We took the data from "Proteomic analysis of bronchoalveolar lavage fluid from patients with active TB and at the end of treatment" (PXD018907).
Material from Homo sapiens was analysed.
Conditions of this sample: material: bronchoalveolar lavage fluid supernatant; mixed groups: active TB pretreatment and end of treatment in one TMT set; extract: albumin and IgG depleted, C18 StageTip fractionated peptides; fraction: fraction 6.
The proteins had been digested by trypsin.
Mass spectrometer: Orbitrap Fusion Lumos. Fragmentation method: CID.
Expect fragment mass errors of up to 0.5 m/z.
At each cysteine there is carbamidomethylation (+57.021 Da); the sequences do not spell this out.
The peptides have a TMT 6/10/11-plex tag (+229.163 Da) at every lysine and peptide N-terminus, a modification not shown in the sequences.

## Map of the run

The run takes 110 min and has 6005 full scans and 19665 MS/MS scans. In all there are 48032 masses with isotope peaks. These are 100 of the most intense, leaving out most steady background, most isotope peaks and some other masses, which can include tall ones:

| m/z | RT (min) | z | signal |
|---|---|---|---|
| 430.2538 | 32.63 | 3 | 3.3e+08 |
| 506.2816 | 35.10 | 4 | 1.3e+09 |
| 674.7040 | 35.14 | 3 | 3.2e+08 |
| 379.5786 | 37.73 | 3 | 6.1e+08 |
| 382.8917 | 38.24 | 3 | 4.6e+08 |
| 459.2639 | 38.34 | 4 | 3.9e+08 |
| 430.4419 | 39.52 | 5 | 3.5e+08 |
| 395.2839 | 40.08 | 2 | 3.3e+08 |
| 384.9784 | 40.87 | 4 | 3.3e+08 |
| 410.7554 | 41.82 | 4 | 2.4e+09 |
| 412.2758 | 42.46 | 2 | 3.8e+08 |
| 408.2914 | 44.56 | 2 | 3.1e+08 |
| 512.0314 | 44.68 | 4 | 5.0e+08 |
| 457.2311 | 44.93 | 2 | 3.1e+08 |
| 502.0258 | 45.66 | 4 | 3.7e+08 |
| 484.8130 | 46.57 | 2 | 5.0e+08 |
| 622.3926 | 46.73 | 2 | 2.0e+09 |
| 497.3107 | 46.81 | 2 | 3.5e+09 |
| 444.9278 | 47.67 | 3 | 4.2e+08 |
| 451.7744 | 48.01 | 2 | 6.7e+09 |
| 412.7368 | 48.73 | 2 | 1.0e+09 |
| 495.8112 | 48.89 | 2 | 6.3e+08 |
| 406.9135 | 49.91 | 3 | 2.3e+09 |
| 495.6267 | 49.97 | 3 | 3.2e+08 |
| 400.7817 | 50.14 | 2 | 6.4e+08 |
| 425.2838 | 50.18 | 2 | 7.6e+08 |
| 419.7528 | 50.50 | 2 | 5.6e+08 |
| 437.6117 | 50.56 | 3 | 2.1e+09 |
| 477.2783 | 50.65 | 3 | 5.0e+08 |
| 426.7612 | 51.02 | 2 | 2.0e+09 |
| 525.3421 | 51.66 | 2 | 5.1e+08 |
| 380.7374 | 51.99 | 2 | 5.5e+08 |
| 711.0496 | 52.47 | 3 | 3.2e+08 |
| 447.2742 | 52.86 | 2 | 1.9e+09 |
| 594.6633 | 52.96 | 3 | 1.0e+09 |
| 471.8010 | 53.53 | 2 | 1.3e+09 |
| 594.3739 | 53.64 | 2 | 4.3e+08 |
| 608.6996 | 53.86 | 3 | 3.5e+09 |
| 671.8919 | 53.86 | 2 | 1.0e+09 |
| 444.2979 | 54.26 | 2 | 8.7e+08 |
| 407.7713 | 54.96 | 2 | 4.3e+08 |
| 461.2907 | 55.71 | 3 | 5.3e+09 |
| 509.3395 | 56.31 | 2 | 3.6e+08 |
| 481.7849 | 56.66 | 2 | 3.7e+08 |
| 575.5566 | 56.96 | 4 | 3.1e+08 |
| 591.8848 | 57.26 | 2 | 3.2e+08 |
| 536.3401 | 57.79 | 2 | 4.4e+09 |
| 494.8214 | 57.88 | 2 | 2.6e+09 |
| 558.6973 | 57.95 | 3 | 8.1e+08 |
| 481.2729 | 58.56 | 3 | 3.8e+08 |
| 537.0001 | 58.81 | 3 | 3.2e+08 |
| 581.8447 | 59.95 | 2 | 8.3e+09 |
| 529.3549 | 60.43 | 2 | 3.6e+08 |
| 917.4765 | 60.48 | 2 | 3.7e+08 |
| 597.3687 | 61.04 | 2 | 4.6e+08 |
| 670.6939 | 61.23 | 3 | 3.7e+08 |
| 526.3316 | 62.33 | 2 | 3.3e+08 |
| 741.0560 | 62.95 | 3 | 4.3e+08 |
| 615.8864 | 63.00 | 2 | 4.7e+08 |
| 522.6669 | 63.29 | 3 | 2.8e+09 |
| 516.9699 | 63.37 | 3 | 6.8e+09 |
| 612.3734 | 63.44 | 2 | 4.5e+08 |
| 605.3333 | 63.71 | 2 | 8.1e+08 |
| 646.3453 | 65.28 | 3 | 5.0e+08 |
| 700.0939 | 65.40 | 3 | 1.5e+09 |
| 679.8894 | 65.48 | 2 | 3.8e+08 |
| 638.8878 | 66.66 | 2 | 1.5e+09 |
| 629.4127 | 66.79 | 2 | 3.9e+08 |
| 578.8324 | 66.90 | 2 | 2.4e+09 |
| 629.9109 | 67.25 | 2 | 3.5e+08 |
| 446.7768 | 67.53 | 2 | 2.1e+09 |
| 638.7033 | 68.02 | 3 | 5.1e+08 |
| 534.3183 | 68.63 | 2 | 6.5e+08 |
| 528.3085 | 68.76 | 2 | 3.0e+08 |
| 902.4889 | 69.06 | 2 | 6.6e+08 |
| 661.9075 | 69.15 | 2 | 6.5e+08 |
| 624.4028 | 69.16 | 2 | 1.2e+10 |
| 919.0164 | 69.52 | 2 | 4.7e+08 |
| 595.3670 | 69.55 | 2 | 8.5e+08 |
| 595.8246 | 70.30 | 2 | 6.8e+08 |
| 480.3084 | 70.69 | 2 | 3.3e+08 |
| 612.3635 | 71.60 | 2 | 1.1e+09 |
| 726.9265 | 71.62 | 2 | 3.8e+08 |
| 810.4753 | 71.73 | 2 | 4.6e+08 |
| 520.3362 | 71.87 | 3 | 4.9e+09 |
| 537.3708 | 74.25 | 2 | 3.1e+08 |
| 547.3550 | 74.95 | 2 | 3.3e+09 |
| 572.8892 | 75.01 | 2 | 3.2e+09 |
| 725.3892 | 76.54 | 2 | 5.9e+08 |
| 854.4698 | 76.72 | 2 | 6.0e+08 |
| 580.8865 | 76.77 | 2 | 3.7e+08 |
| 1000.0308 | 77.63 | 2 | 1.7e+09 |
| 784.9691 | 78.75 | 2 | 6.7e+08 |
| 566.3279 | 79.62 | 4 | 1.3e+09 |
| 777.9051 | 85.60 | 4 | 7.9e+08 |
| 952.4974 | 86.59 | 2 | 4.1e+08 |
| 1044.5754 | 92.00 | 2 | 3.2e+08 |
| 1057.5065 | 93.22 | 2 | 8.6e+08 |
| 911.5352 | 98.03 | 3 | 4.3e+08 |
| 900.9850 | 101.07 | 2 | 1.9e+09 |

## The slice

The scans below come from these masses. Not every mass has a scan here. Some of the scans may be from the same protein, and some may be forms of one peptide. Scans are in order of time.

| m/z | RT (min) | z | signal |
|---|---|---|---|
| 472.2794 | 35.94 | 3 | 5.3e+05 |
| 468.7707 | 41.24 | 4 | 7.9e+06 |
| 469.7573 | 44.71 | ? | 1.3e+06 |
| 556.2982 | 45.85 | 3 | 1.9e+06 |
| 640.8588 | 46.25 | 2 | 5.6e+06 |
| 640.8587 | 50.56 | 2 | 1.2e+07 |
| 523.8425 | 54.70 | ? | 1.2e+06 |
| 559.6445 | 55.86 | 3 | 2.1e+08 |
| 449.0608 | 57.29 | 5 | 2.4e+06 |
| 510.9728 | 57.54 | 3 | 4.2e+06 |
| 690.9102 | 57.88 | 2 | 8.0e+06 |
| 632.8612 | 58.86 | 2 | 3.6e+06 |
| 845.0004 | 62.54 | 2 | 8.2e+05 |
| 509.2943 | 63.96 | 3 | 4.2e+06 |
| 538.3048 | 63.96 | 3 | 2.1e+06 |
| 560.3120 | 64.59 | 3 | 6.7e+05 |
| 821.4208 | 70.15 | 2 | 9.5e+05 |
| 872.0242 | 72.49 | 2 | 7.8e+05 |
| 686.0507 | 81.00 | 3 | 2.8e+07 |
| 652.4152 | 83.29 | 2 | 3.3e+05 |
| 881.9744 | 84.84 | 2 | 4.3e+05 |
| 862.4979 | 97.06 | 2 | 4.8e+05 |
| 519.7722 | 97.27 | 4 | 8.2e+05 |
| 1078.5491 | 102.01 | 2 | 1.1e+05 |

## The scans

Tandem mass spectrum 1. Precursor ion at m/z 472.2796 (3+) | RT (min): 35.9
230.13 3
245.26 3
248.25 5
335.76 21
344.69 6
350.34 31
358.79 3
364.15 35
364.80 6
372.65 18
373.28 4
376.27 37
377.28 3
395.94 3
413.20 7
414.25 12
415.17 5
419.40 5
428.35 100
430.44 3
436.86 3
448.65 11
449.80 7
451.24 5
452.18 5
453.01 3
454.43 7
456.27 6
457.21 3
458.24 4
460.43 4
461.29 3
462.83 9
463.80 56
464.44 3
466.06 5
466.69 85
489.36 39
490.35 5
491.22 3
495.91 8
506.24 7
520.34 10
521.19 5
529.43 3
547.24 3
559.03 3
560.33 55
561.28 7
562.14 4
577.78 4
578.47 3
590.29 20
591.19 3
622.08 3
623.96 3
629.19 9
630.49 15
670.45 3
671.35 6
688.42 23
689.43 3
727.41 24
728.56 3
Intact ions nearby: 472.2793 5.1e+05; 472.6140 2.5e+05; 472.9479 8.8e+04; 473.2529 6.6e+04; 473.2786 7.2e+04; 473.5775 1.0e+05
Likeliest peptide: TCVHQALK
Confidence: almost certain
Protein: Plasma protease C1 inhibitor (SERPING1, P05155)
Fragment assignments:
230.13 3 none
245.26 3 none
248.25 5 none
335.76 21 none
344.69 6 y4(2+)
350.34 31 none
358.79 3 none
364.15 35 b4(2+)
364.80 6 none
372.65 18 none
373.28 4 none
376.27 37 y1
377.28 3 y1 iso1
395.94 3 none
413.20 7 y5(2+)
414.25 12 none
415.17 5 none
419.40 5 none
428.35 100 b5(2+)
430.44 3 none
436.86 3 none
448.65 11 none
449.80 7 none
451.24 5 none
452.18 5 none
453.01 3 none
454.43 7 none
456.27 6 none
457.21 3 none
458.24 4 none
460.43 4 none
461.29 3 none
462.83 9 y6(2+)
463.80 56 b6(2+)
464.44 3 none
466.06 5 none
466.69 85 none
489.36 39 y2
490.35 5 y2 iso1
491.22 3 none
495.91 8 none
506.24 7 none
520.34 10 b7(2+)
521.19 5 none
529.43 3 none
547.24 3 none
559.03 3 none
560.33 55 y3
561.28 7 y3 iso1
562.14 4 none
577.78 4 none
578.47 3 none
590.29 20 b3
591.19 3 b3 iso1
622.08 3 none
623.96 3 none
629.19 9 none
630.49 15 none
670.45 3 none
671.35 6 none
688.42 23 y4
689.43 3 y4 iso1
727.41 24 b4
728.56 3 b4 iso1

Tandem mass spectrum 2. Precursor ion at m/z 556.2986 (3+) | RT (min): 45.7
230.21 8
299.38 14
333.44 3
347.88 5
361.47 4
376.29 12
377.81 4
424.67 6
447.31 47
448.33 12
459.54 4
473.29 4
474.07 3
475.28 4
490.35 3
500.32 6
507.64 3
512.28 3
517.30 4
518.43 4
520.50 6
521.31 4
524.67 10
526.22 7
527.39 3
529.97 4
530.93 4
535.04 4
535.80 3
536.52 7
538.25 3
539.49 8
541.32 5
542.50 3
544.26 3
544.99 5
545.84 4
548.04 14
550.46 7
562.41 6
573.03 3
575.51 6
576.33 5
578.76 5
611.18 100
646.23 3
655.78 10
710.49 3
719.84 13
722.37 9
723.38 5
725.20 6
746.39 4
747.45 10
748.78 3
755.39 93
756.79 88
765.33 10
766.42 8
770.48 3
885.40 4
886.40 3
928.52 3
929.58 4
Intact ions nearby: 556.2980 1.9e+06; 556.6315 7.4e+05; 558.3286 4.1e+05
Likeliest peptide: MRPPAYCDAK
Confidence: almost certain
Protein: Annexin A6 (ANXA6, P08133)
Fragment assignments:
230.21 8 none
299.38 14 none
333.44 3 none
347.88 5 none
361.47 4 none
376.29 12 y1
377.81 4 none
424.67 6 none
447.31 47 y2
448.33 12 y2 iso1
459.54 4 none
473.29 4 none
474.07 3 none
475.28 4 none
490.35 3 none
500.32 6 none
507.64 3 none
512.28 3 none
517.30 4 b2
518.43 4 none
520.50 6 none
521.31 4 none
524.67 10 none
526.22 7 none
527.39 3 none
529.97 4 none
530.93 4 none
535.04 4 none
535.80 3 none
536.52 7 none
538.25 3 none
539.49 8 none
541.32 5 none
542.50 3 none
544.26 3 none
544.99 5 none
545.84 4 none
548.04 14 none
550.46 7 none
562.41 6 y3
573.03 3 none
575.51 6 none
576.33 5 none
578.76 5 none
611.18 100 b8(2+)
646.23 3 none
655.78 10 none
710.49 3 none
719.84 13 none
722.37 9 y4
723.38 5 y4 iso1
725.20 6 none
746.39 4 none
747.45 10 none
748.78 3 none
755.39 93 none
756.79 88 none
765.33 10 none
766.42 8 none
770.48 3 none
885.40 4 y5
886.40 3 y5 iso1
928.52 3 none
929.58 4 none

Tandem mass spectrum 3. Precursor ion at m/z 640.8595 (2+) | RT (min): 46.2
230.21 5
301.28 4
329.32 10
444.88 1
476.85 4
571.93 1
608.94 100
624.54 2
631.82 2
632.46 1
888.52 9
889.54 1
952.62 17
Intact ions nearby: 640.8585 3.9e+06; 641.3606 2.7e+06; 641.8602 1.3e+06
Likeliest peptide: VPMM[Oxidation]NSK
Confidence: less likely
Could also be: VPM[Oxidation]MNSK - less likely
The peaks do not settle the modification site.
Protein: Plasma protease C1 inhibitor (SERPING1, P05155), if the peptide is right
Fragment assignments under the best match:
230.21 5 none
301.28 4 a1
329.32 10 b1
444.88 1 none
476.85 4 y6(2+)
571.93 1 none
608.94 100 none
624.54 2 none
631.82 2 none
632.46 1 none
888.52 9 b6-NH3
889.54 1 b6-NH3 iso1
952.62 17 y6

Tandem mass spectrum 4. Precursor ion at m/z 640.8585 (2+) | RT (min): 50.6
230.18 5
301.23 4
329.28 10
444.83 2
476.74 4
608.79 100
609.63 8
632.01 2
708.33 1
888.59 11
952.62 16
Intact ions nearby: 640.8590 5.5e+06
Likeliest peptide: VPM[Oxidation]MNSK
Confidence: more likely than not
Could also be: VPMM[Oxidation]NSK - less likely
The peaks do not settle the modification site.
Protein: Plasma protease C1 inhibitor (SERPING1, P05155)
Fragment assignments under the best match:
230.18 5 none
301.23 4 a1
329.28 10 b1
444.83 2 none
476.74 4 y6(2+)
608.79 100 none
609.63 8 none
632.01 2 none
708.33 1 y4
888.59 11 b6-NH3
952.62 16 y6

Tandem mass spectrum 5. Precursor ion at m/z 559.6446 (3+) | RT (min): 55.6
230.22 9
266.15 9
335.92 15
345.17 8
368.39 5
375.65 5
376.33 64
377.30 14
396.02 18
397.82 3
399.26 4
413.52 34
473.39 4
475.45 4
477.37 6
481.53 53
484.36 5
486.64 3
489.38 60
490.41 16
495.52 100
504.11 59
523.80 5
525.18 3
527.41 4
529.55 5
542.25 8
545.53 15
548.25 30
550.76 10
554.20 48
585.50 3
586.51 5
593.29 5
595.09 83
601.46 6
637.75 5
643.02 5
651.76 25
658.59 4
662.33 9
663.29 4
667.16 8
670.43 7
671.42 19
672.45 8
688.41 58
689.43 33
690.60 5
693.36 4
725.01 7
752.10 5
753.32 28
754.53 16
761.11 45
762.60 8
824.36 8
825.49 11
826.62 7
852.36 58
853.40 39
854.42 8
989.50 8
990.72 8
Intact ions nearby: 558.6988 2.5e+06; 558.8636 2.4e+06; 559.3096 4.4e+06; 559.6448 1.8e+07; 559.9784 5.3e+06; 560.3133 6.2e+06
Against scan 1, this peptide measures about 262.09 Da heavier. Recurring here: that scan's y1, y2, y4 and y5(2+). Shifted by that mass, divided by the ion's charge: scan 1's b3 to 852.36 (b5 here), b4 to 989.50 (b6 here), b4(2+) to 495.52 (b6(2+) here), b6(2+) to 595.09 (b8(2+) here), b7(2+) to 651.76 (b9(2+) here).
Likeliest peptide: DFTCVHQALK
Confidence: almost certain
Protein: Plasma protease C1 inhibitor (SERPING1, P05155)
Fragment assignments:
230.22 9 none
266.15 9 none
335.92 15 none
345.17 8 b1
368.39 5 none
375.65 5 none
376.33 64 y1
377.30 14 y1 iso1
396.02 18 y8(3+)
397.82 3 none
399.26 4 none
413.52 34 y5(2+)
473.39 4 none
475.45 4 none
477.37 6 none
481.53 53 none
484.36 5 none
486.64 3 none
489.38 60 y2
490.41 16 y2 iso1
495.52 100 b6(2+)
504.11 59 none
523.80 5 none
525.18 3 none
527.41 4 none
529.55 5 none
542.25 8 none
545.53 15 none
548.25 30 none
550.76 10 b7-NH3(2+) or b7-H2O(2+)
554.20 48 none
585.50 3 none
586.51 5 none
593.29 5 none
595.09 83 b8(2+)
601.46 6 none
637.75 5 none
643.02 5 none
651.76 25 b9(2+)
658.59 4 none
662.33 9 none
663.29 4 none
667.16 8 y9(2+)
670.43 7 y4-H2O
671.42 19 y4-NH3
672.45 8 y4-NH3 iso1
688.41 58 y4
689.43 33 y4 iso1
690.60 5 none
693.36 4 none
725.01 7 none
752.10 5 none
753.32 28 b4
754.53 16 none
761.11 45 none
762.60 8 none
824.36 8 none
825.49 11 y5
826.62 7 y5 iso1
852.36 58 b5
853.40 39 b5 iso1
854.42 8 none
989.50 8 b6
990.72 8 none

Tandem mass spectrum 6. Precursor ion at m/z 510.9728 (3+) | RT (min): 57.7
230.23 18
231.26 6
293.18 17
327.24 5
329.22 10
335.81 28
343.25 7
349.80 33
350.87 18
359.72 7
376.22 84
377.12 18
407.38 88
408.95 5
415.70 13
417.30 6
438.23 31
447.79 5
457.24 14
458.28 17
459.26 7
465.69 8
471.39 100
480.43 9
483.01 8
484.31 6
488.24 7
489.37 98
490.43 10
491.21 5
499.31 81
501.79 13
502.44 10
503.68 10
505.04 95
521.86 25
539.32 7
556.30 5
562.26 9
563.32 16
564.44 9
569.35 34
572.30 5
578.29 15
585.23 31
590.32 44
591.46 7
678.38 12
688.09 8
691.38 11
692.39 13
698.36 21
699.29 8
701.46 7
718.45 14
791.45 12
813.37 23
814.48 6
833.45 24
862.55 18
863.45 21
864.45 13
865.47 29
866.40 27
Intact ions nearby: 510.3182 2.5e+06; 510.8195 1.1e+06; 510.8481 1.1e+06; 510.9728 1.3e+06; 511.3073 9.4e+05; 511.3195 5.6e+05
Likeliest peptide: AHFIDQTLK
Confidence: almost certain
Protein: Plasma protease C1 inhibitor (SERPING1, P05155)
Fragment assignments:
230.23 18 none
231.26 6 none
293.18 17 b3(2+)
327.24 5 none
329.22 10 none
335.81 28 none
343.25 7 none
349.80 33 b4(2+)
350.87 18 none
359.72 7 y4(2+)
376.22 84 y1
377.12 18 y1 iso1
407.38 88 b5(2+)
408.95 5 none
415.70 13 none
417.30 6 y5(2+)
438.23 31 b2
447.79 5 none
457.24 14 none
458.28 17 none
459.26 7 none
465.69 8 none
471.39 100 b6(2+)
480.43 9 none
483.01 8 none
484.31 6 none
488.24 7 none
489.37 98 y2
490.43 10 y2 iso1
491.21 5 none
499.31 81 none
501.79 13 none
502.44 10 none
503.68 10 none
505.04 95 p-H2O(3+)
521.86 25 b7(2+)
539.32 7 none
556.30 5 none
562.26 9 none
563.32 16 none
564.44 9 none
569.35 34 b8-H2O(2+)
572.30 5 y3-H2O
578.29 15 b8(2+)
585.23 31 b3
590.32 44 y3
591.46 7 y3 iso1
678.38 12 none
688.09 8 none
691.38 11 none
692.39 13 none
698.36 21 b4
699.29 8 b4 iso1
701.46 7 y4-NH3
718.45 14 y4
791.45 12 none
813.37 23 b5
814.48 6 b5 iso1
833.45 24 y5
862.55 18 none
863.45 21 none
864.45 13 none
865.47 29 none
866.40 27 none

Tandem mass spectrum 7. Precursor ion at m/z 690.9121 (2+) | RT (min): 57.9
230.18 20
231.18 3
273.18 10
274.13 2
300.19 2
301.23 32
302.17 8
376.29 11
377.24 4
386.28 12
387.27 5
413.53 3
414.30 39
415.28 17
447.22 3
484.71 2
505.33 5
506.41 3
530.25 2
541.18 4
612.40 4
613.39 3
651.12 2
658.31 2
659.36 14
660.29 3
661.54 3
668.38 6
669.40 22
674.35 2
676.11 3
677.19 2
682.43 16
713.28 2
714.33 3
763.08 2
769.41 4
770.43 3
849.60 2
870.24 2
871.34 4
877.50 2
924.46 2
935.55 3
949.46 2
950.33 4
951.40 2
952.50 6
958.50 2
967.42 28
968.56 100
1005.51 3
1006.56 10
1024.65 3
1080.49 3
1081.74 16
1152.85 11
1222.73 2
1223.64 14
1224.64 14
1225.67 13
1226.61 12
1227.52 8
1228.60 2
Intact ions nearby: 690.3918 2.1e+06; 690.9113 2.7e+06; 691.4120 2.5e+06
Likeliest peptide: ALPTTYEK
Confidence: almost certain
Protein: Complement component C9 (C9, P02748)
Fragment assignments:
230.18 20 none
231.18 3 none
273.18 10 a1
274.13 2 none
300.19 2 none
301.23 32 b1
302.17 8 none
376.29 11 y1
377.24 4 none
386.28 12 a2
387.27 5 none
413.53 3 none
414.30 39 b2
415.28 17 none
447.22 3 none
484.71 2 none
505.33 5 y2
506.41 3 none
530.25 2 none
541.18 4 none
612.40 4 b4
613.39 3 none
651.12 2 none
658.31 2 none
659.36 14 none
660.29 3 none
661.54 3 none
668.38 6 y3
669.40 22 none
674.35 2 none
676.11 3 none
677.19 2 none
682.43 16 none
713.28 2 none
714.33 3 none
763.08 2 none
769.41 4 y4
770.43 3 none
849.60 2 none
870.24 2 none
871.34 4 none
877.50 2 none
924.46 2 none
935.55 3 none
949.46 2 none
950.33 4 none
951.40 2 none
952.50 6 none
958.50 2 none
967.42 28 y6
968.56 100 none
1005.51 3 b7
1006.56 10 none
1024.65 3 none
1080.49 3 y7
1081.74 16 none
1152.85 11 none
1222.73 2 none
1223.64 14 none
1224.64 14 none
1225.67 13 none
1226.61 12 none
1227.52 8 none
1228.60 2 none

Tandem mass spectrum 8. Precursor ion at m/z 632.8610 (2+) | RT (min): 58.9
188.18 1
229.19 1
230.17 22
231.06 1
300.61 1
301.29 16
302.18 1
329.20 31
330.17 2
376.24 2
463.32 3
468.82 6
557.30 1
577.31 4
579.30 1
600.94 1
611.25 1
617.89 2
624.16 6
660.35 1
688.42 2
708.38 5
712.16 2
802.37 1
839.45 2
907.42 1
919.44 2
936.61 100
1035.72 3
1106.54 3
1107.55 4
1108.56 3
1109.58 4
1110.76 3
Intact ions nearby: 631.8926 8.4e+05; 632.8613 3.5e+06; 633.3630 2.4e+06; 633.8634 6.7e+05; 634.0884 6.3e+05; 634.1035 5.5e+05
Likeliest peptide: VPMMNSK
Confidence: almost certain
Protein: Plasma protease C1 inhibitor (SERPING1, P05155)
Fragment assignments:
188.18 1 none
229.19 1 none
230.17 22 none
231.06 1 none
300.61 1 none
301.29 16 a1
302.18 1 none
329.20 31 b1
330.17 2 none
376.24 2 y1
463.32 3 y2
468.82 6 y6(2+)
557.30 1 b3
577.31 4 y3
579.30 1 none
600.94 1 none
611.25 1 none
617.89 2 none
624.16 6 none
660.35 1 none
688.42 2 none
708.38 5 y4
712.16 2 none
802.37 1 b5
839.45 2 none
907.42 1 none
919.44 2 none
936.61 100 y6
1035.72 3 none
1106.54 3 none
1107.55 4 none
1108.56 3 none
1109.58 4 none
1110.76 3 none

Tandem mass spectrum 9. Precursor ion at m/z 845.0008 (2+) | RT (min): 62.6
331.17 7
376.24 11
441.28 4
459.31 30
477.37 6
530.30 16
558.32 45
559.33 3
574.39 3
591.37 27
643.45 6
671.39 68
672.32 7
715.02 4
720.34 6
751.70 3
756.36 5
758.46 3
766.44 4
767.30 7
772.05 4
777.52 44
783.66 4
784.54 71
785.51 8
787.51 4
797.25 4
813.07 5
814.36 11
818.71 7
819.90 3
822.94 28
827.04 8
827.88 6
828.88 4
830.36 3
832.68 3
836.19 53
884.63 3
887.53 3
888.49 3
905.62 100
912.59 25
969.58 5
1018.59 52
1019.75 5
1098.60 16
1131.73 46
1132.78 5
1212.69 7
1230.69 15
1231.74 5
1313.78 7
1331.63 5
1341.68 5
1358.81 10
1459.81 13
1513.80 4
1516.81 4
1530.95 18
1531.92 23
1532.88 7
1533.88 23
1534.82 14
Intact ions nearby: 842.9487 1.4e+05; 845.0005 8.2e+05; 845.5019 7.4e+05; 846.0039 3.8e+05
Likeliest peptide: TQVLLGAGENTK
Confidence: almost certain
Protein: Plasma protease C1 inhibitor (SERPING1, P05155)
Fragment assignments:
331.17 7 b1
376.24 11 y1
441.28 4 b2-H2O
459.31 30 b2
477.37 6 y2
530.30 16 a3
558.32 45 b3
559.33 3 b3 iso1
574.39 3 y3-NH3
591.37 27 y3
643.45 6 a4
671.39 68 b4
672.32 7 b4 iso1
715.02 4 none
720.34 6 y4
751.70 3 none
756.36 5 none
758.46 3 none
766.44 4 b5-H2O
767.30 7 none
772.05 4 none
777.52 44 y5
783.66 4 none
784.54 71 b5
785.51 8 b5 iso1
787.51 4 none
797.25 4 none
813.07 5 none
814.36 11 none
818.71 7 none
819.90 3 none
822.94 28 none
827.04 8 none
827.88 6 none
828.88 4 none
830.36 3 none
832.68 3 none
836.19 53 p-H2O(2+)
884.63 3 a7
887.53 3 y7-H2O
888.49 3 y7-NH3
905.62 100 y7
912.59 25 b7
969.58 5 b8
1018.59 52 y8
1019.75 5 y8 iso1
1098.60 16 b9
1131.73 46 y9
1132.78 5 y9 iso1
1212.69 7 none
1230.69 15 y10
1231.74 5 y10 iso1
1313.78 7 b11
1331.63 5 none
1341.68 5 y11-NH3
1358.81 10 y11
1459.81 13 none
1513.80 4 none
1516.81 4 none
1530.95 18 none
1531.92 23 none
1532.88 7 none
1533.88 23 none
1534.82 14 none

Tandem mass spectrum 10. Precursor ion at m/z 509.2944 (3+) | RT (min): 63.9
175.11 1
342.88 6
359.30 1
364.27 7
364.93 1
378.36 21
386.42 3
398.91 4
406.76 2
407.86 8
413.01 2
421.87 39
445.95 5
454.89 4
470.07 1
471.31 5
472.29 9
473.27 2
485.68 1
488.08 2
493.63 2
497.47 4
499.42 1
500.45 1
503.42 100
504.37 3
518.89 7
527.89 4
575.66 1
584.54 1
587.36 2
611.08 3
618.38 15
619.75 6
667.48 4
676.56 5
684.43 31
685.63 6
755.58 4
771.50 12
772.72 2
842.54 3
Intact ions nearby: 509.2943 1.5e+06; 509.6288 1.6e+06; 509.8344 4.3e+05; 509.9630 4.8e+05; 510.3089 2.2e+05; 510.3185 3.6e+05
Likeliest peptide: QIFHSPDLAIR
Confidence: almost certain
Protein: Plasma protease C1 inhibitor (SERPING1, P05155)
Fragment assignments:
175.11 1 none
342.88 6 y6(2+)
359.30 1 none
364.27 7 none
364.93 1 none
378.36 21 b4(2+)
386.42 3 y7(2+)
398.91 4 none
406.76 2 none
407.86 8 none
413.01 2 none
421.87 39 b5(2+)
445.95 5 y8-H2O(2+)
454.89 4 y8(2+)
470.07 1 none
471.31 5 b2
472.29 9 y4
473.27 2 y4 iso1
485.68 1 none
488.08 2 none
493.63 2 none
497.47 4 none
499.42 1 none
500.45 1 none
503.42 100 p-H2O(3+)
504.37 3 none
518.89 7 b7-H2O(2+)
527.89 4 b7(2+)
575.66 1 none
584.54 1 none
587.36 2 y5
611.08 3 none
618.38 15 b3
619.75 6 none
667.48 4 none
676.56 5 b10(2+)
684.43 31 y6
685.63 6 none
755.58 4 b4
771.50 12 y7
772.72 2 none
842.54 3 b5

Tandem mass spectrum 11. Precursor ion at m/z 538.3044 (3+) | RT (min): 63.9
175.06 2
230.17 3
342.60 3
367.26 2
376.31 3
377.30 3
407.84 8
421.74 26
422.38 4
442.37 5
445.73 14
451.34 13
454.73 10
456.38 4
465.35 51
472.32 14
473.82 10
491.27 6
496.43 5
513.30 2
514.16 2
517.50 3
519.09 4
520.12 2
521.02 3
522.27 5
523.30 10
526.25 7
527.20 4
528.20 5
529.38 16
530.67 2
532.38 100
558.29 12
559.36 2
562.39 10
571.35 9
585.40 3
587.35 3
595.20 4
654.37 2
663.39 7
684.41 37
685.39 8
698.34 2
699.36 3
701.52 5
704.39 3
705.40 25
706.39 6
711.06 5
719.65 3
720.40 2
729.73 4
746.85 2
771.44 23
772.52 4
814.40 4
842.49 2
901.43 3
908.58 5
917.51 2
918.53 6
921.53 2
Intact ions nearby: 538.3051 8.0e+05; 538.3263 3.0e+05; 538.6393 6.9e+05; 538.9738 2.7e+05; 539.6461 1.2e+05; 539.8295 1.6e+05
Compared with scan 10, the neutral mass is about 87.03 Da heavier. The two peak together, so the shorter may have broken off the longer in the ion source. The peaks in common include scan 10's y4, y5, y6, y7 and y8(2+). Moved by the same mass, divided by the ion's charge: scan 10's b2 to 558.29 (b3 here), b3 to 705.40 (b4 here), b4 to 842.49 (b5 here), b4(2+) to 421.74 (b5(2+) here), b5(2+) to 465.35 (b6(2+) here).
Likeliest peptide: SQIFHSPDLAIR
Confidence: almost certain
Protein: Plasma protease C1 inhibitor (SERPING1, P05155)
Fragment assignments:
175.06 2 y1
230.17 3 none
342.60 3 none
367.26 2 none
376.31 3 none
377.30 3 none
407.84 8 none
421.74 26 b5(2+)
422.38 4 none
442.37 5 none
445.73 14 y8-H2O(2+)
451.34 13 none
454.73 10 y8(2+)
456.38 4 none
465.35 51 b6(2+)
472.32 14 y4
473.82 10 none
491.27 6 none
496.43 5 none
513.30 2 none
514.16 2 none
517.50 3 none
519.09 4 none
520.12 2 none
521.02 3 none
522.27 5 none
523.30 10 none
526.25 7 none
527.20 4 none
528.20 5 none
529.38 16 none
530.67 2 none
532.38 100 p-H2O(3+)
558.29 12 b3
559.36 2 b3 iso1
562.39 10 b8-H2O(2+)
571.35 9 b8(2+)
585.40 3 none
587.35 3 y5
595.20 4 none
654.37 2 none
663.39 7 b10(2+)
684.41 37 y6
685.39 8 y6 iso1
698.34 2 none
699.36 3 none
701.52 5 none
704.39 3 none
705.40 25 b4
706.39 6 b4 iso1
711.06 5 none
719.65 3 none
720.40 2 none
729.73 4 none
746.85 2 none
771.44 23 y7
772.52 4 y7 iso1
814.40 4 none
842.49 2 b5
901.43 3 none
908.58 5 y8
917.51 2 none
918.53 6 none
921.53 2 none

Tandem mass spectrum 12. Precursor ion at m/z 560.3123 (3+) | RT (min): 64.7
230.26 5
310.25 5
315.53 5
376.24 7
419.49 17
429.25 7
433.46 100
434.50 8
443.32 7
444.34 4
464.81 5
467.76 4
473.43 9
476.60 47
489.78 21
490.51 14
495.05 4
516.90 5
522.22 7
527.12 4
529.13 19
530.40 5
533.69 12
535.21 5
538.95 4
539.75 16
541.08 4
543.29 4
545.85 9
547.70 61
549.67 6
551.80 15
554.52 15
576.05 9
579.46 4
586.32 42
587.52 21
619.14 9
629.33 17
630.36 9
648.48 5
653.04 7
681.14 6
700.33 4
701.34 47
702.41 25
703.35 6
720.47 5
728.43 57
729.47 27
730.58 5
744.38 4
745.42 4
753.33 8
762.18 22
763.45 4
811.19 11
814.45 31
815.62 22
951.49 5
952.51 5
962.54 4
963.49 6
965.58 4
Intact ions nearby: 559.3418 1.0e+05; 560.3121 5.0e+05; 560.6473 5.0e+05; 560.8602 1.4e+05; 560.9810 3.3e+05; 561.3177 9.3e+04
Likeliest peptide: NVWVHLDGPGVTR
Confidence: almost certain
Protein: Coagulation factor XIII A chain (F13A1, P00488)
Fragment assignments:
230.26 5 none
310.25 5 none
315.53 5 none
376.24 7 none
419.49 17 none
429.25 7 none
433.46 100 b5(2+)
434.50 8 none
443.32 7 b2
444.34 4 none
464.81 5 none
467.76 4 none
473.43 9 none
476.60 47 y9(2+)
489.78 21 b6(2+)
490.51 14 none
495.05 4 none
516.90 5 none
522.22 7 none
527.12 4 none
529.13 19 none
530.40 5 none
533.69 12 none
535.21 5 none
538.95 4 none
539.75 16 none
541.08 4 none
543.29 4 none
545.85 9 none
547.70 61 b7(2+)
549.67 6 none
551.80 15 none
554.52 15 p-H2O(3+)
576.05 9 b8(2+)
579.46 4 none
586.32 42 y6
587.52 21 y6 iso1
619.14 9 y11(2+)
629.33 17 b3
630.36 9 b3 iso1
648.48 5 none
653.04 7 b10(2+)
681.14 6 none
700.33 4 none
701.34 47 y7
702.41 25 none
703.35 6 none
720.47 5 none
728.43 57 b4
729.47 27 b4 iso1
730.58 5 none
744.38 4 none
745.42 4 none
753.33 8 none
762.18 22 none
763.45 4 none
811.19 11 none
814.45 31 y8
815.62 22 none
951.49 5 y9
952.51 5 none
962.54 4 none
963.49 6 none
965.58 4 none

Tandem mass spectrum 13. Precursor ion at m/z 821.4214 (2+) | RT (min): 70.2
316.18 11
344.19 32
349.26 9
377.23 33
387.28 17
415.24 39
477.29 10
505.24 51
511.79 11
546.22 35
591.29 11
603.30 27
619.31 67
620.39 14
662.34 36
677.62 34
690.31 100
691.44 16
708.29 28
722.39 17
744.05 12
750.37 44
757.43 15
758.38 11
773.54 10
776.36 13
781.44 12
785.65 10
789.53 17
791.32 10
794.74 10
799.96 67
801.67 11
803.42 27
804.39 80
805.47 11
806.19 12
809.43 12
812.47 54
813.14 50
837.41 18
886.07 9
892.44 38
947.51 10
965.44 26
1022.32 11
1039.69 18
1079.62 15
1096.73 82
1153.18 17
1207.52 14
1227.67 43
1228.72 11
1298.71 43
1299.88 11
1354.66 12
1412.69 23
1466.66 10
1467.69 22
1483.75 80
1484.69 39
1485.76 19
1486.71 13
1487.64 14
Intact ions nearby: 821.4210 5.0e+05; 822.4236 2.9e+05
Likeliest peptide: NAMGFSQGGQFLR
Confidence: almost certain
Protein: Palmitoyl-protein thioesterase 1 (PPT1, P50897)
Fragment assignments:
316.18 11 a1
344.19 32 b1
349.26 9 none
377.23 33 none
387.28 17 a2
415.24 39 b2
477.29 10 none
505.24 51 none
511.79 11 none
546.22 35 b3
591.29 11 none
603.30 27 b4
619.31 67 none
620.39 14 y5
662.34 36 none
677.62 34 none
690.31 100 none
691.44 16 none
708.29 28 none
722.39 17 a5
744.05 12 none
750.37 44 b5
757.43 15 none
758.38 11 none
773.54 10 none
776.36 13 none
781.44 12 none
785.65 10 none
789.53 17 none
791.32 10 none
794.74 10 none
799.96 67 none
801.67 11 none
803.42 27 none
804.39 80 none
805.47 11 none
806.19 12 none
809.43 12 a6
812.47 54 p-H2O(2+)
813.14 50 none
837.41 18 b6
886.07 9 none
892.44 38 y8
947.51 10 b7-H2O
965.44 26 b7
1022.32 11 none
1039.69 18 none
1079.62 15 none
1096.73 82 y10
1153.18 17 none
1207.52 14 b10
1227.67 43 y11
1228.72 11 y11 iso1
1298.71 43 y12
1299.88 11 y12 iso1
1354.66 12 b11
1412.69 23 none
1466.66 10 none
1467.69 22 b12
1483.75 80 none
1484.69 39 none
1485.76 19 none
1486.71 13 none
1487.64 14 none

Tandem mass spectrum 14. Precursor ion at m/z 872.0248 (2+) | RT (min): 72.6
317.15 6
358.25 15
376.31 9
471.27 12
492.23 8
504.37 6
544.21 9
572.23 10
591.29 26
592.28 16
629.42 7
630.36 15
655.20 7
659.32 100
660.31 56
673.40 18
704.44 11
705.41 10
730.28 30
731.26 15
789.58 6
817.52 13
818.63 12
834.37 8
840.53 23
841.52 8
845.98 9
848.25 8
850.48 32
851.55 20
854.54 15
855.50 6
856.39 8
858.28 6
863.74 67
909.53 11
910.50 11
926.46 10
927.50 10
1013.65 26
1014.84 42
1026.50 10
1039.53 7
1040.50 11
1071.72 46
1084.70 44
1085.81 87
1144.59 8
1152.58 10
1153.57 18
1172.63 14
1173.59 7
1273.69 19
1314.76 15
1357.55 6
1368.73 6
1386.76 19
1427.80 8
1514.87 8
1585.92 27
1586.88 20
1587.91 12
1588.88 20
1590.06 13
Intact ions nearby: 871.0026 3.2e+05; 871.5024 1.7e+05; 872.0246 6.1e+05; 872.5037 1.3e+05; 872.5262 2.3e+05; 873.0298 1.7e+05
Likeliest peptide: SINDAPVLISQK
Confidence: almost certain
Protein: Complement component C9 (C9, P02748)
Fragment assignments:
317.15 6 b1
358.25 15 y1-H2O
376.31 9 y1
471.27 12 none
492.23 8 none
504.37 6 y2
544.21 9 b3
572.23 10 none
591.29 26 y3
592.28 16 none
629.42 7 none
630.36 15 none
655.20 7 none
659.32 100 b4
660.31 56 b4 iso1
673.40 18 none
704.44 11 y4
705.41 10 none
730.28 30 b5
731.26 15 b5 iso1
789.58 6 none
817.52 13 y5
818.63 12 none
834.37 8 none
840.53 23 none
841.52 8 none
845.98 9 none
848.25 8 none
850.48 32 none
851.55 20 none
854.54 15 none
855.50 6 none
856.39 8 none
858.28 6 none
863.74 67 none
909.53 11 b7-NH3
910.50 11 none
926.46 10 b7
927.50 10 none
1013.65 26 y7
1014.84 42 none
1026.50 10 none
1039.53 7 b8
1040.50 11 none
1071.72 46 none
1084.70 44 y8
1085.81 87 none
1144.59 8 none
1152.58 10 b9
1153.57 18 none
1172.63 14 none
1173.59 7 none
1273.69 19 none
1314.76 15 none
1357.55 6 none
1368.73 6 none
1386.76 19 none
1427.80 8 none
1514.87 8 none
1585.92 27 none
1586.88 20 none
1587.91 12 none
1588.88 20 none
1590.06 13 none

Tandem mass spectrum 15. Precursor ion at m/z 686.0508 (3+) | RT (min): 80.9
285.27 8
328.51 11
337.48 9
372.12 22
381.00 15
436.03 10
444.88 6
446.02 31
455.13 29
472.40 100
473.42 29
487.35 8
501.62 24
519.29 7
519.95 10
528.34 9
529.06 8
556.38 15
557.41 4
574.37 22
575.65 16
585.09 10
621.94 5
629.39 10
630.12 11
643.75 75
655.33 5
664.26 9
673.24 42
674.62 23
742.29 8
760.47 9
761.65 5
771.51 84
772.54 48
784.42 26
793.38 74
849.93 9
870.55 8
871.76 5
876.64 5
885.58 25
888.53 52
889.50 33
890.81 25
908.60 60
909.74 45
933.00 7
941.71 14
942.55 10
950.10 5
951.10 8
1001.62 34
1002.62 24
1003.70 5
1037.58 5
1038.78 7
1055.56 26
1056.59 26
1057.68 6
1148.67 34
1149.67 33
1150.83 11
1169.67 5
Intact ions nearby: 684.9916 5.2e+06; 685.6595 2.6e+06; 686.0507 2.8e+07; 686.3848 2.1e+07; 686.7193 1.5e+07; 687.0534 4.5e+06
Against scan 11, this peptide measures about 443.24 Da heavier. The peaks in common include that scan's y4, y7 and y8. Moved by the same mass, divided by the ion's charge: scan 11's b3 to 1001.62 (b8 here), b4 to 1148.67 (b9 here), b5(2+) to 643.75 (b10(2+) here), b8(2+) to 793.38 (b13(2+) here).
Likeliest peptide: GVTSVSQIFHSPDLAIR
Confidence: almost certain
Protein: Plasma protease C1 inhibitor (SERPING1, P05155)
Fragment assignments:
285.27 8 none
328.51 11 none
337.48 9 none
372.12 22 none
381.00 15 none
436.03 10 none
444.88 6 b7(2+)
446.02 31 none
455.13 29 none
472.40 100 y4
473.42 29 y4 iso1
487.35 8 b3
501.62 24 b8(2+)
519.29 7 y9-H2O(2+)
519.95 10 none
528.34 9 y9(2+)
529.06 8 none
556.38 15 b4-H2O
557.41 4 b4-H2O iso1
574.37 22 b4
575.65 16 none
585.09 10 y10(2+)
621.94 5 none
629.39 10 none
630.12 11 none
643.75 75 b10(2+)
655.33 5 b5-H2O
664.26 9 none
673.24 42 none
674.62 23 none
742.29 8 none
760.47 9 b6
761.65 5 b6 iso1
771.51 84 y7
772.54 48 y7 iso1
784.42 26 none
793.38 74 b13(2+)
849.93 9 b14(2+)
870.55 8 b7-H2O
871.76 5 none
876.64 5 none
885.58 25 none
888.53 52 b7
889.50 33 b7 iso1
890.81 25 none
908.60 60 y8
909.74 45 none
933.00 7 none
941.71 14 b16(2+)
942.55 10 none
950.10 5 none
951.10 8 none
1001.62 34 b8
1002.62 24 b8 iso1
1003.70 5 none
1037.58 5 y9-H2O
1038.78 7 none
1055.56 26 y9
1056.59 26 none
1057.68 6 none
1148.67 34 b9
1149.67 33 none
1150.83 11 none
1169.67 5 none

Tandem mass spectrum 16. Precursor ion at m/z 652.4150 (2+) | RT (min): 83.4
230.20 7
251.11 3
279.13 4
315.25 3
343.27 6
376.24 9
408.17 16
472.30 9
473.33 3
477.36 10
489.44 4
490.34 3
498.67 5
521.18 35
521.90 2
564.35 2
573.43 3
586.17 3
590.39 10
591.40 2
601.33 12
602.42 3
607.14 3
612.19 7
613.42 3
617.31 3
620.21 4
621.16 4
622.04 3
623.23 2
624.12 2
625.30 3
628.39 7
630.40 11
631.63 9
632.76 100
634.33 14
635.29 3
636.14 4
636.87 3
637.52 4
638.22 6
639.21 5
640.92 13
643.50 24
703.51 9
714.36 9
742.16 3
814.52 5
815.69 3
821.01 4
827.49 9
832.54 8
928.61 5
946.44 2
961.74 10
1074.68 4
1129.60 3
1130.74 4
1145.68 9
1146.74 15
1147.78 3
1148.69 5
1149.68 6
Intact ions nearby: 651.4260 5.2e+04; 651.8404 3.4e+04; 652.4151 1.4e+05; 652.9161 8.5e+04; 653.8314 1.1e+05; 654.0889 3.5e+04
Likeliest peptide: LEELLTK
Confidence: less likely
Could also be: LEELITK - less likely; IEELITK - less likely; EIEILTK - less likely
Protein: BAG family molecular chaperone regulator 5 (BAG5, Q9UL15) (or a close relative)
Fragment assignments under the best match:
230.20 7 none
251.11 3 none
279.13 4 none
315.25 3 a1
343.27 6 b1
376.24 9 y1
408.17 16 none
472.30 9 b2
473.33 3 b2 iso1
477.36 10 y2
489.44 4 none
490.34 3 none
498.67 5 none
521.18 35 none
521.90 2 none
564.35 2 none
573.43 3 none
586.17 3 none
590.39 10 y3
591.40 2 y3 iso1
601.33 12 b3
602.42 3 b3 iso1
607.14 3 none
612.19 7 none
613.42 3 none
617.31 3 none
620.21 4 none
621.16 4 none
622.04 3 none
623.23 2 none
624.12 2 none
625.30 3 none
628.39 7 none
630.40 11 none
631.63 9 none
632.76 100 none
634.33 14 none
635.29 3 none
636.14 4 none
636.87 3 none
637.52 4 none
638.22 6 none
639.21 5 none
640.92 13 none
643.50 24 p-H2O(2+)
703.51 9 y4
714.36 9 b4
742.16 3 none
814.52 5 y5-H2O
815.69 3 y5-H2O iso1
821.01 4 none
827.49 9 b5
832.54 8 y5
928.61 5 b6
946.44 2 none
961.74 10 y6
1074.68 4 none
1129.60 3 none
1130.74 4 none
1145.68 9 none
1146.74 15 none
1147.78 3 none
1148.69 5 none
1149.68 6 none

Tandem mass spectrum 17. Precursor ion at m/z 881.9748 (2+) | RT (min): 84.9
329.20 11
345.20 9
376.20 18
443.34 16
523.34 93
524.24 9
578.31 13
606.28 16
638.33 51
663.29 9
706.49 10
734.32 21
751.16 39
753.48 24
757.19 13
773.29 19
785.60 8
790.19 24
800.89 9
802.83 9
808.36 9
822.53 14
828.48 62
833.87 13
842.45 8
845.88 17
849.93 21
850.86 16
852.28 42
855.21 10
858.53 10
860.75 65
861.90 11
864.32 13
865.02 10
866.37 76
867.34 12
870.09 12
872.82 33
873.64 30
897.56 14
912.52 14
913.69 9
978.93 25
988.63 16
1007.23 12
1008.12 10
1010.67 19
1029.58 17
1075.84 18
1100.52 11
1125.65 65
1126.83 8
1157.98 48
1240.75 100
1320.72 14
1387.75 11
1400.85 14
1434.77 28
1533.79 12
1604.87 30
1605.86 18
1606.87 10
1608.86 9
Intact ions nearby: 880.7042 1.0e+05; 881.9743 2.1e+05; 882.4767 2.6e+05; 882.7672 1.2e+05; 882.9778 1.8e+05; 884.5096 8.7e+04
Likeliest peptide: VNYGAYIN[Deamidated]DFK
Confidence: almost certain
Protein: Beta-galactosidase (GLB1, P16278)
Fragment assignments:
329.20 11 b1
345.20 9 none
376.20 18 y1
443.34 16 b2
523.34 93 y2
524.24 9 y2 iso1
578.31 13 a3
606.28 16 b3
638.33 51 y3
663.29 9 b4
706.49 10 none
734.32 21 b5
751.16 39 none
753.48 24 y4
757.19 13 none
773.29 19 none
785.60 8 none
790.19 24 none
800.89 9 none
802.83 9 none
808.36 9 none
822.53 14 none
828.48 62 none
833.87 13 none
842.45 8 none
845.88 17 none
849.93 21 none
850.86 16 none
852.28 42 none
855.21 10 none
858.53 10 none
860.75 65 none
861.90 11 none
864.32 13 none
865.02 10 none
866.37 76 y5
867.34 12 y5 iso1
870.09 12 none
872.82 33 p-H2O(2+)
873.64 30 none
897.56 14 b6
912.52 14 none
913.69 9 none
978.93 25 none
988.63 16 none
1007.23 12 none
1008.12 10 none
1010.67 19 b7
1029.58 17 y6
1075.84 18 none
1100.52 11 y7
1125.65 65 b8
1126.83 8 b8 iso1
1157.98 48 y8
1240.75 100 b9
1320.72 14 y9
1387.75 11 b10
1400.85 14 none
1434.77 28 y10
1533.79 12 none
1604.87 30 none
1605.86 18 none
1606.87 10 none
1608.86 9 none

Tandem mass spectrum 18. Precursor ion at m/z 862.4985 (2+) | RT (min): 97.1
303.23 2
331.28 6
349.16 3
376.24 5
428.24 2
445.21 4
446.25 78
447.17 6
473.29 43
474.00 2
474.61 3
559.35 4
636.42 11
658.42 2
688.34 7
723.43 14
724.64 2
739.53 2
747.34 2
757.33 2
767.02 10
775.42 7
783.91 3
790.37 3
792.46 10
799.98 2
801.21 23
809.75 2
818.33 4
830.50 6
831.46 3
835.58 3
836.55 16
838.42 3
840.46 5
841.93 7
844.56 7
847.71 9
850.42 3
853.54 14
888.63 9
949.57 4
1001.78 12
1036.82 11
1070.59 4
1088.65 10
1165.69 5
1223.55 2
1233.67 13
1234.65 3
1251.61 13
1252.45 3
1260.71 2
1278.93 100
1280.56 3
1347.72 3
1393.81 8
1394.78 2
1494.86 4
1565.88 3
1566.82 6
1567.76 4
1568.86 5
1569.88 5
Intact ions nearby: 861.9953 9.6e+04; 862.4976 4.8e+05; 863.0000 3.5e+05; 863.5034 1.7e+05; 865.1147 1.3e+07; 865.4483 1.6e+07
Likeliest peptide: TN[Deamidated]LESILSYPK
Confidence: almost certain
Protein: Plasma protease C1 inhibitor (SERPING1, P05155)
Fragment assignments:
303.23 2 a1
331.28 6 b1
349.16 3 none
376.24 5 y1
428.24 2 b2-H2O
445.21 4 none
446.25 78 b2
447.17 6 b2 iso1
473.29 43 y2
474.00 2 none
474.61 3 none
559.35 4 b3
636.42 11 y3
658.42 2 none
688.34 7 b4
723.43 14 y4
724.64 2 none
739.53 2 none
747.34 2 none
757.33 2 b5-H2O
767.02 10 none
775.42 7 b5
783.91 3 none
790.37 3 none
792.46 10 none
799.98 2 none
801.21 23 none
809.75 2 none
818.33 4 none
830.50 6 none
831.46 3 none
835.58 3 none
836.55 16 y5
838.42 3 none
840.46 5 none
841.93 7 none
844.56 7 none
847.71 9 none
850.42 3 none
853.54 14 p-H2O(2+)
888.63 9 b6
949.57 4 y6
1001.78 12 b7
1036.82 11 y7
1070.59 4 b8-H2O
1088.65 10 b8
1165.69 5 y8
1223.55 2 none
1233.67 13 b9-H2O
1234.65 3 none
1251.61 13 b9
1252.45 3 b9 iso1
1260.71 2 y9-H2O
1278.93 100 y9
1280.56 3 none
1347.72 3 none
1393.81 8 y10
1394.78 2 y10 iso1
1494.86 4 none
1565.88 3 none
1566.82 6 none
1567.76 4 none
1568.86 5 none
1569.88 5 none

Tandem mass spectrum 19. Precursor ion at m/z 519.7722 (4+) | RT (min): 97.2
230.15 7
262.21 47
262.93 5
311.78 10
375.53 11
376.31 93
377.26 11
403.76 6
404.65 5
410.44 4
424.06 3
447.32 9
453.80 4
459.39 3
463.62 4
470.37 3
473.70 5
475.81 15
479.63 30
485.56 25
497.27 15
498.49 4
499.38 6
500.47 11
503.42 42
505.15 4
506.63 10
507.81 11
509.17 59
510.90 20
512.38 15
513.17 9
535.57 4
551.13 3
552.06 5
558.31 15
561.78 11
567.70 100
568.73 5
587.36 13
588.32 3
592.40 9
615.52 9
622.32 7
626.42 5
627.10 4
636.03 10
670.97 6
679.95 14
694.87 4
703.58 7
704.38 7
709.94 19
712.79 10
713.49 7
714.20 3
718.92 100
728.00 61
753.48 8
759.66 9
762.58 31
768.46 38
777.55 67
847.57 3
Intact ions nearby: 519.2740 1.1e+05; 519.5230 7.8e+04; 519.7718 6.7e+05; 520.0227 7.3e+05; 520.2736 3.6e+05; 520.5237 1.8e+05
Likeliest peptide: no confident match

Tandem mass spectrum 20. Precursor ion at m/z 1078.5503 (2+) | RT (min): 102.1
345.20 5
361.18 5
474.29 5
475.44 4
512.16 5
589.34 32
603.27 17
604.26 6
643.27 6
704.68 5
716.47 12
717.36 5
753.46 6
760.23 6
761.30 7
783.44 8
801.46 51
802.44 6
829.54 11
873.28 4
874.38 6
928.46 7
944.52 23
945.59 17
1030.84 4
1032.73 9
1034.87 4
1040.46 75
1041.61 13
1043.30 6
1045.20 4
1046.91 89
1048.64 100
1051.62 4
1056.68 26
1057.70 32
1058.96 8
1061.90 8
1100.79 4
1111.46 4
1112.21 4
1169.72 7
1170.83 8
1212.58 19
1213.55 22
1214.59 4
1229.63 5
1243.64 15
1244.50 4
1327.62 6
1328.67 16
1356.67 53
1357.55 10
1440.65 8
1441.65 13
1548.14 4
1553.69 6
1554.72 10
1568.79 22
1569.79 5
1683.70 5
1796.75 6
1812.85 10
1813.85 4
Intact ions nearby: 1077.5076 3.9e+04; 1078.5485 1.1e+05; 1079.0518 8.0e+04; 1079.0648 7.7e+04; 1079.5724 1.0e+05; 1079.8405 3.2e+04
Likeliest peptide: MLEILDTAGTEQFTAMR
Confidence: almost certain
Protein: Ras-related protein Rap-1b (RAP1B, P61224) (or a close relative)
Fragment assignments:
345.20 5 none
361.18 5 b1
474.29 5 b2
475.44 4 none
512.16 5 none
589.34 32 none
603.27 17 b3
604.26 6 b3 iso1
643.27 6 none
704.68 5 none
716.47 12 b4
717.36 5 b4 iso1
753.46 6 y6
760.23 6 none
761.30 7 none
783.44 8 none
801.46 51 a5
802.44 6 none
829.54 11 b5
873.28 4 none
874.38 6 none
928.46 7 none
944.52 23 b6
945.59 17 b6 iso1
1030.84 4 none
1032.73 9 none
1034.87 4 none
1040.46 75 y9
1041.61 13 y9 iso1
1043.30 6 none
1045.20 4 none
1046.91 89 none
1048.64 100 none
1051.62 4 none
1056.68 26 none
1057.70 32 none
1058.96 8 none
1061.90 8 none
1100.79 4 none
1111.46 4 y10
1112.21 4 none
1169.72 7 none
1170.83 8 none
1212.58 19 y11
1213.55 22 none
1214.59 4 none
1229.63 5 none
1243.64 15 none
1244.50 4 none
1327.62 6 y12
1328.67 16 none
1356.67 53 none
1357.55 10 none
1440.65 8 y13
1441.65 13 none
1548.14 4 none
1553.69 6 y14
1554.72 10 none
1568.79 22 none
1569.79 5 none
1683.70 5 none
1796.75 6 none
1812.85 10 none
1813.85 4 none

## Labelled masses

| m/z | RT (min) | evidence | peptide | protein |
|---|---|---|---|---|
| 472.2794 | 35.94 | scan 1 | TCVHQALK | SERPING1 |
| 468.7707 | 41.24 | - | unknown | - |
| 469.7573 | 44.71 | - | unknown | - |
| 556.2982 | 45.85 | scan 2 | MRPPAYCDAK | ANXA6 |
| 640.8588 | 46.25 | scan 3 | VPMM[Oxidation]NSK (only a guess) | SERPING1, if the peptide is right |
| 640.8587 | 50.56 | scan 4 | VPM[Oxidation]MNSK (site uncertain) | SERPING1 |
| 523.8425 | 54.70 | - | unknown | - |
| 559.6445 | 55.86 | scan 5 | DFTCVHQALK | SERPING1 |
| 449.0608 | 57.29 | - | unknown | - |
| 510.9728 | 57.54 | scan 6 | AHFIDQTLK | SERPING1 |
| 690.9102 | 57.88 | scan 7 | ALPTTYEK | C9 |
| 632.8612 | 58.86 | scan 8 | VPMMNSK | SERPING1 |
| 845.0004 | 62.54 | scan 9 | TQVLLGAGENTK | SERPING1 |
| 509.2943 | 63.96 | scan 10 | QIFHSPDLAIR | SERPING1 |
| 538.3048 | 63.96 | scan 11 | SQIFHSPDLAIR | SERPING1 |
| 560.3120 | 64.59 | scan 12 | NVWVHLDGPGVTR | F13A1 |
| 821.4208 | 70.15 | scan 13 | NAMGFSQGGQFLR | PPT1 |
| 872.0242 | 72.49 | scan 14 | SINDAPVLISQK | C9 |
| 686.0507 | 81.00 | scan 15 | GVTSVSQIFHSPDLAIR | SERPING1 |
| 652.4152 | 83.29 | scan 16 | LEELLTK (I or L uncertain) | BAG5 (or a close relative) |
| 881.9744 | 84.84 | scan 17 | VNYGAYIN[Deamidated]DFK | GLB1 |
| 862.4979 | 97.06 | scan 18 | TN[Deamidated]LESILSYPK | SERPING1 |
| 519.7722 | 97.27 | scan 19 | unknown | - |
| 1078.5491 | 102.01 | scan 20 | MLEILDTAGTEQFTAMR | RAP1B (or a close relative) |

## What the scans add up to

- Scans 1, 4, 5, 6, 8, 9, 10, 11, 15 and 18: 9 peptides of Plasma protease C1 inhibitor (SERPING1, P05155). These scans cover residues 179-211, 217-233, 322-328 and 333-341 of its 500 residues. Scan 3 may belong here too.
- Scans 7 and 14: 2 peptides of Complement component C9 (C9, P02748). These scans cover residues 325-332 and 461-472 of its 559 residues.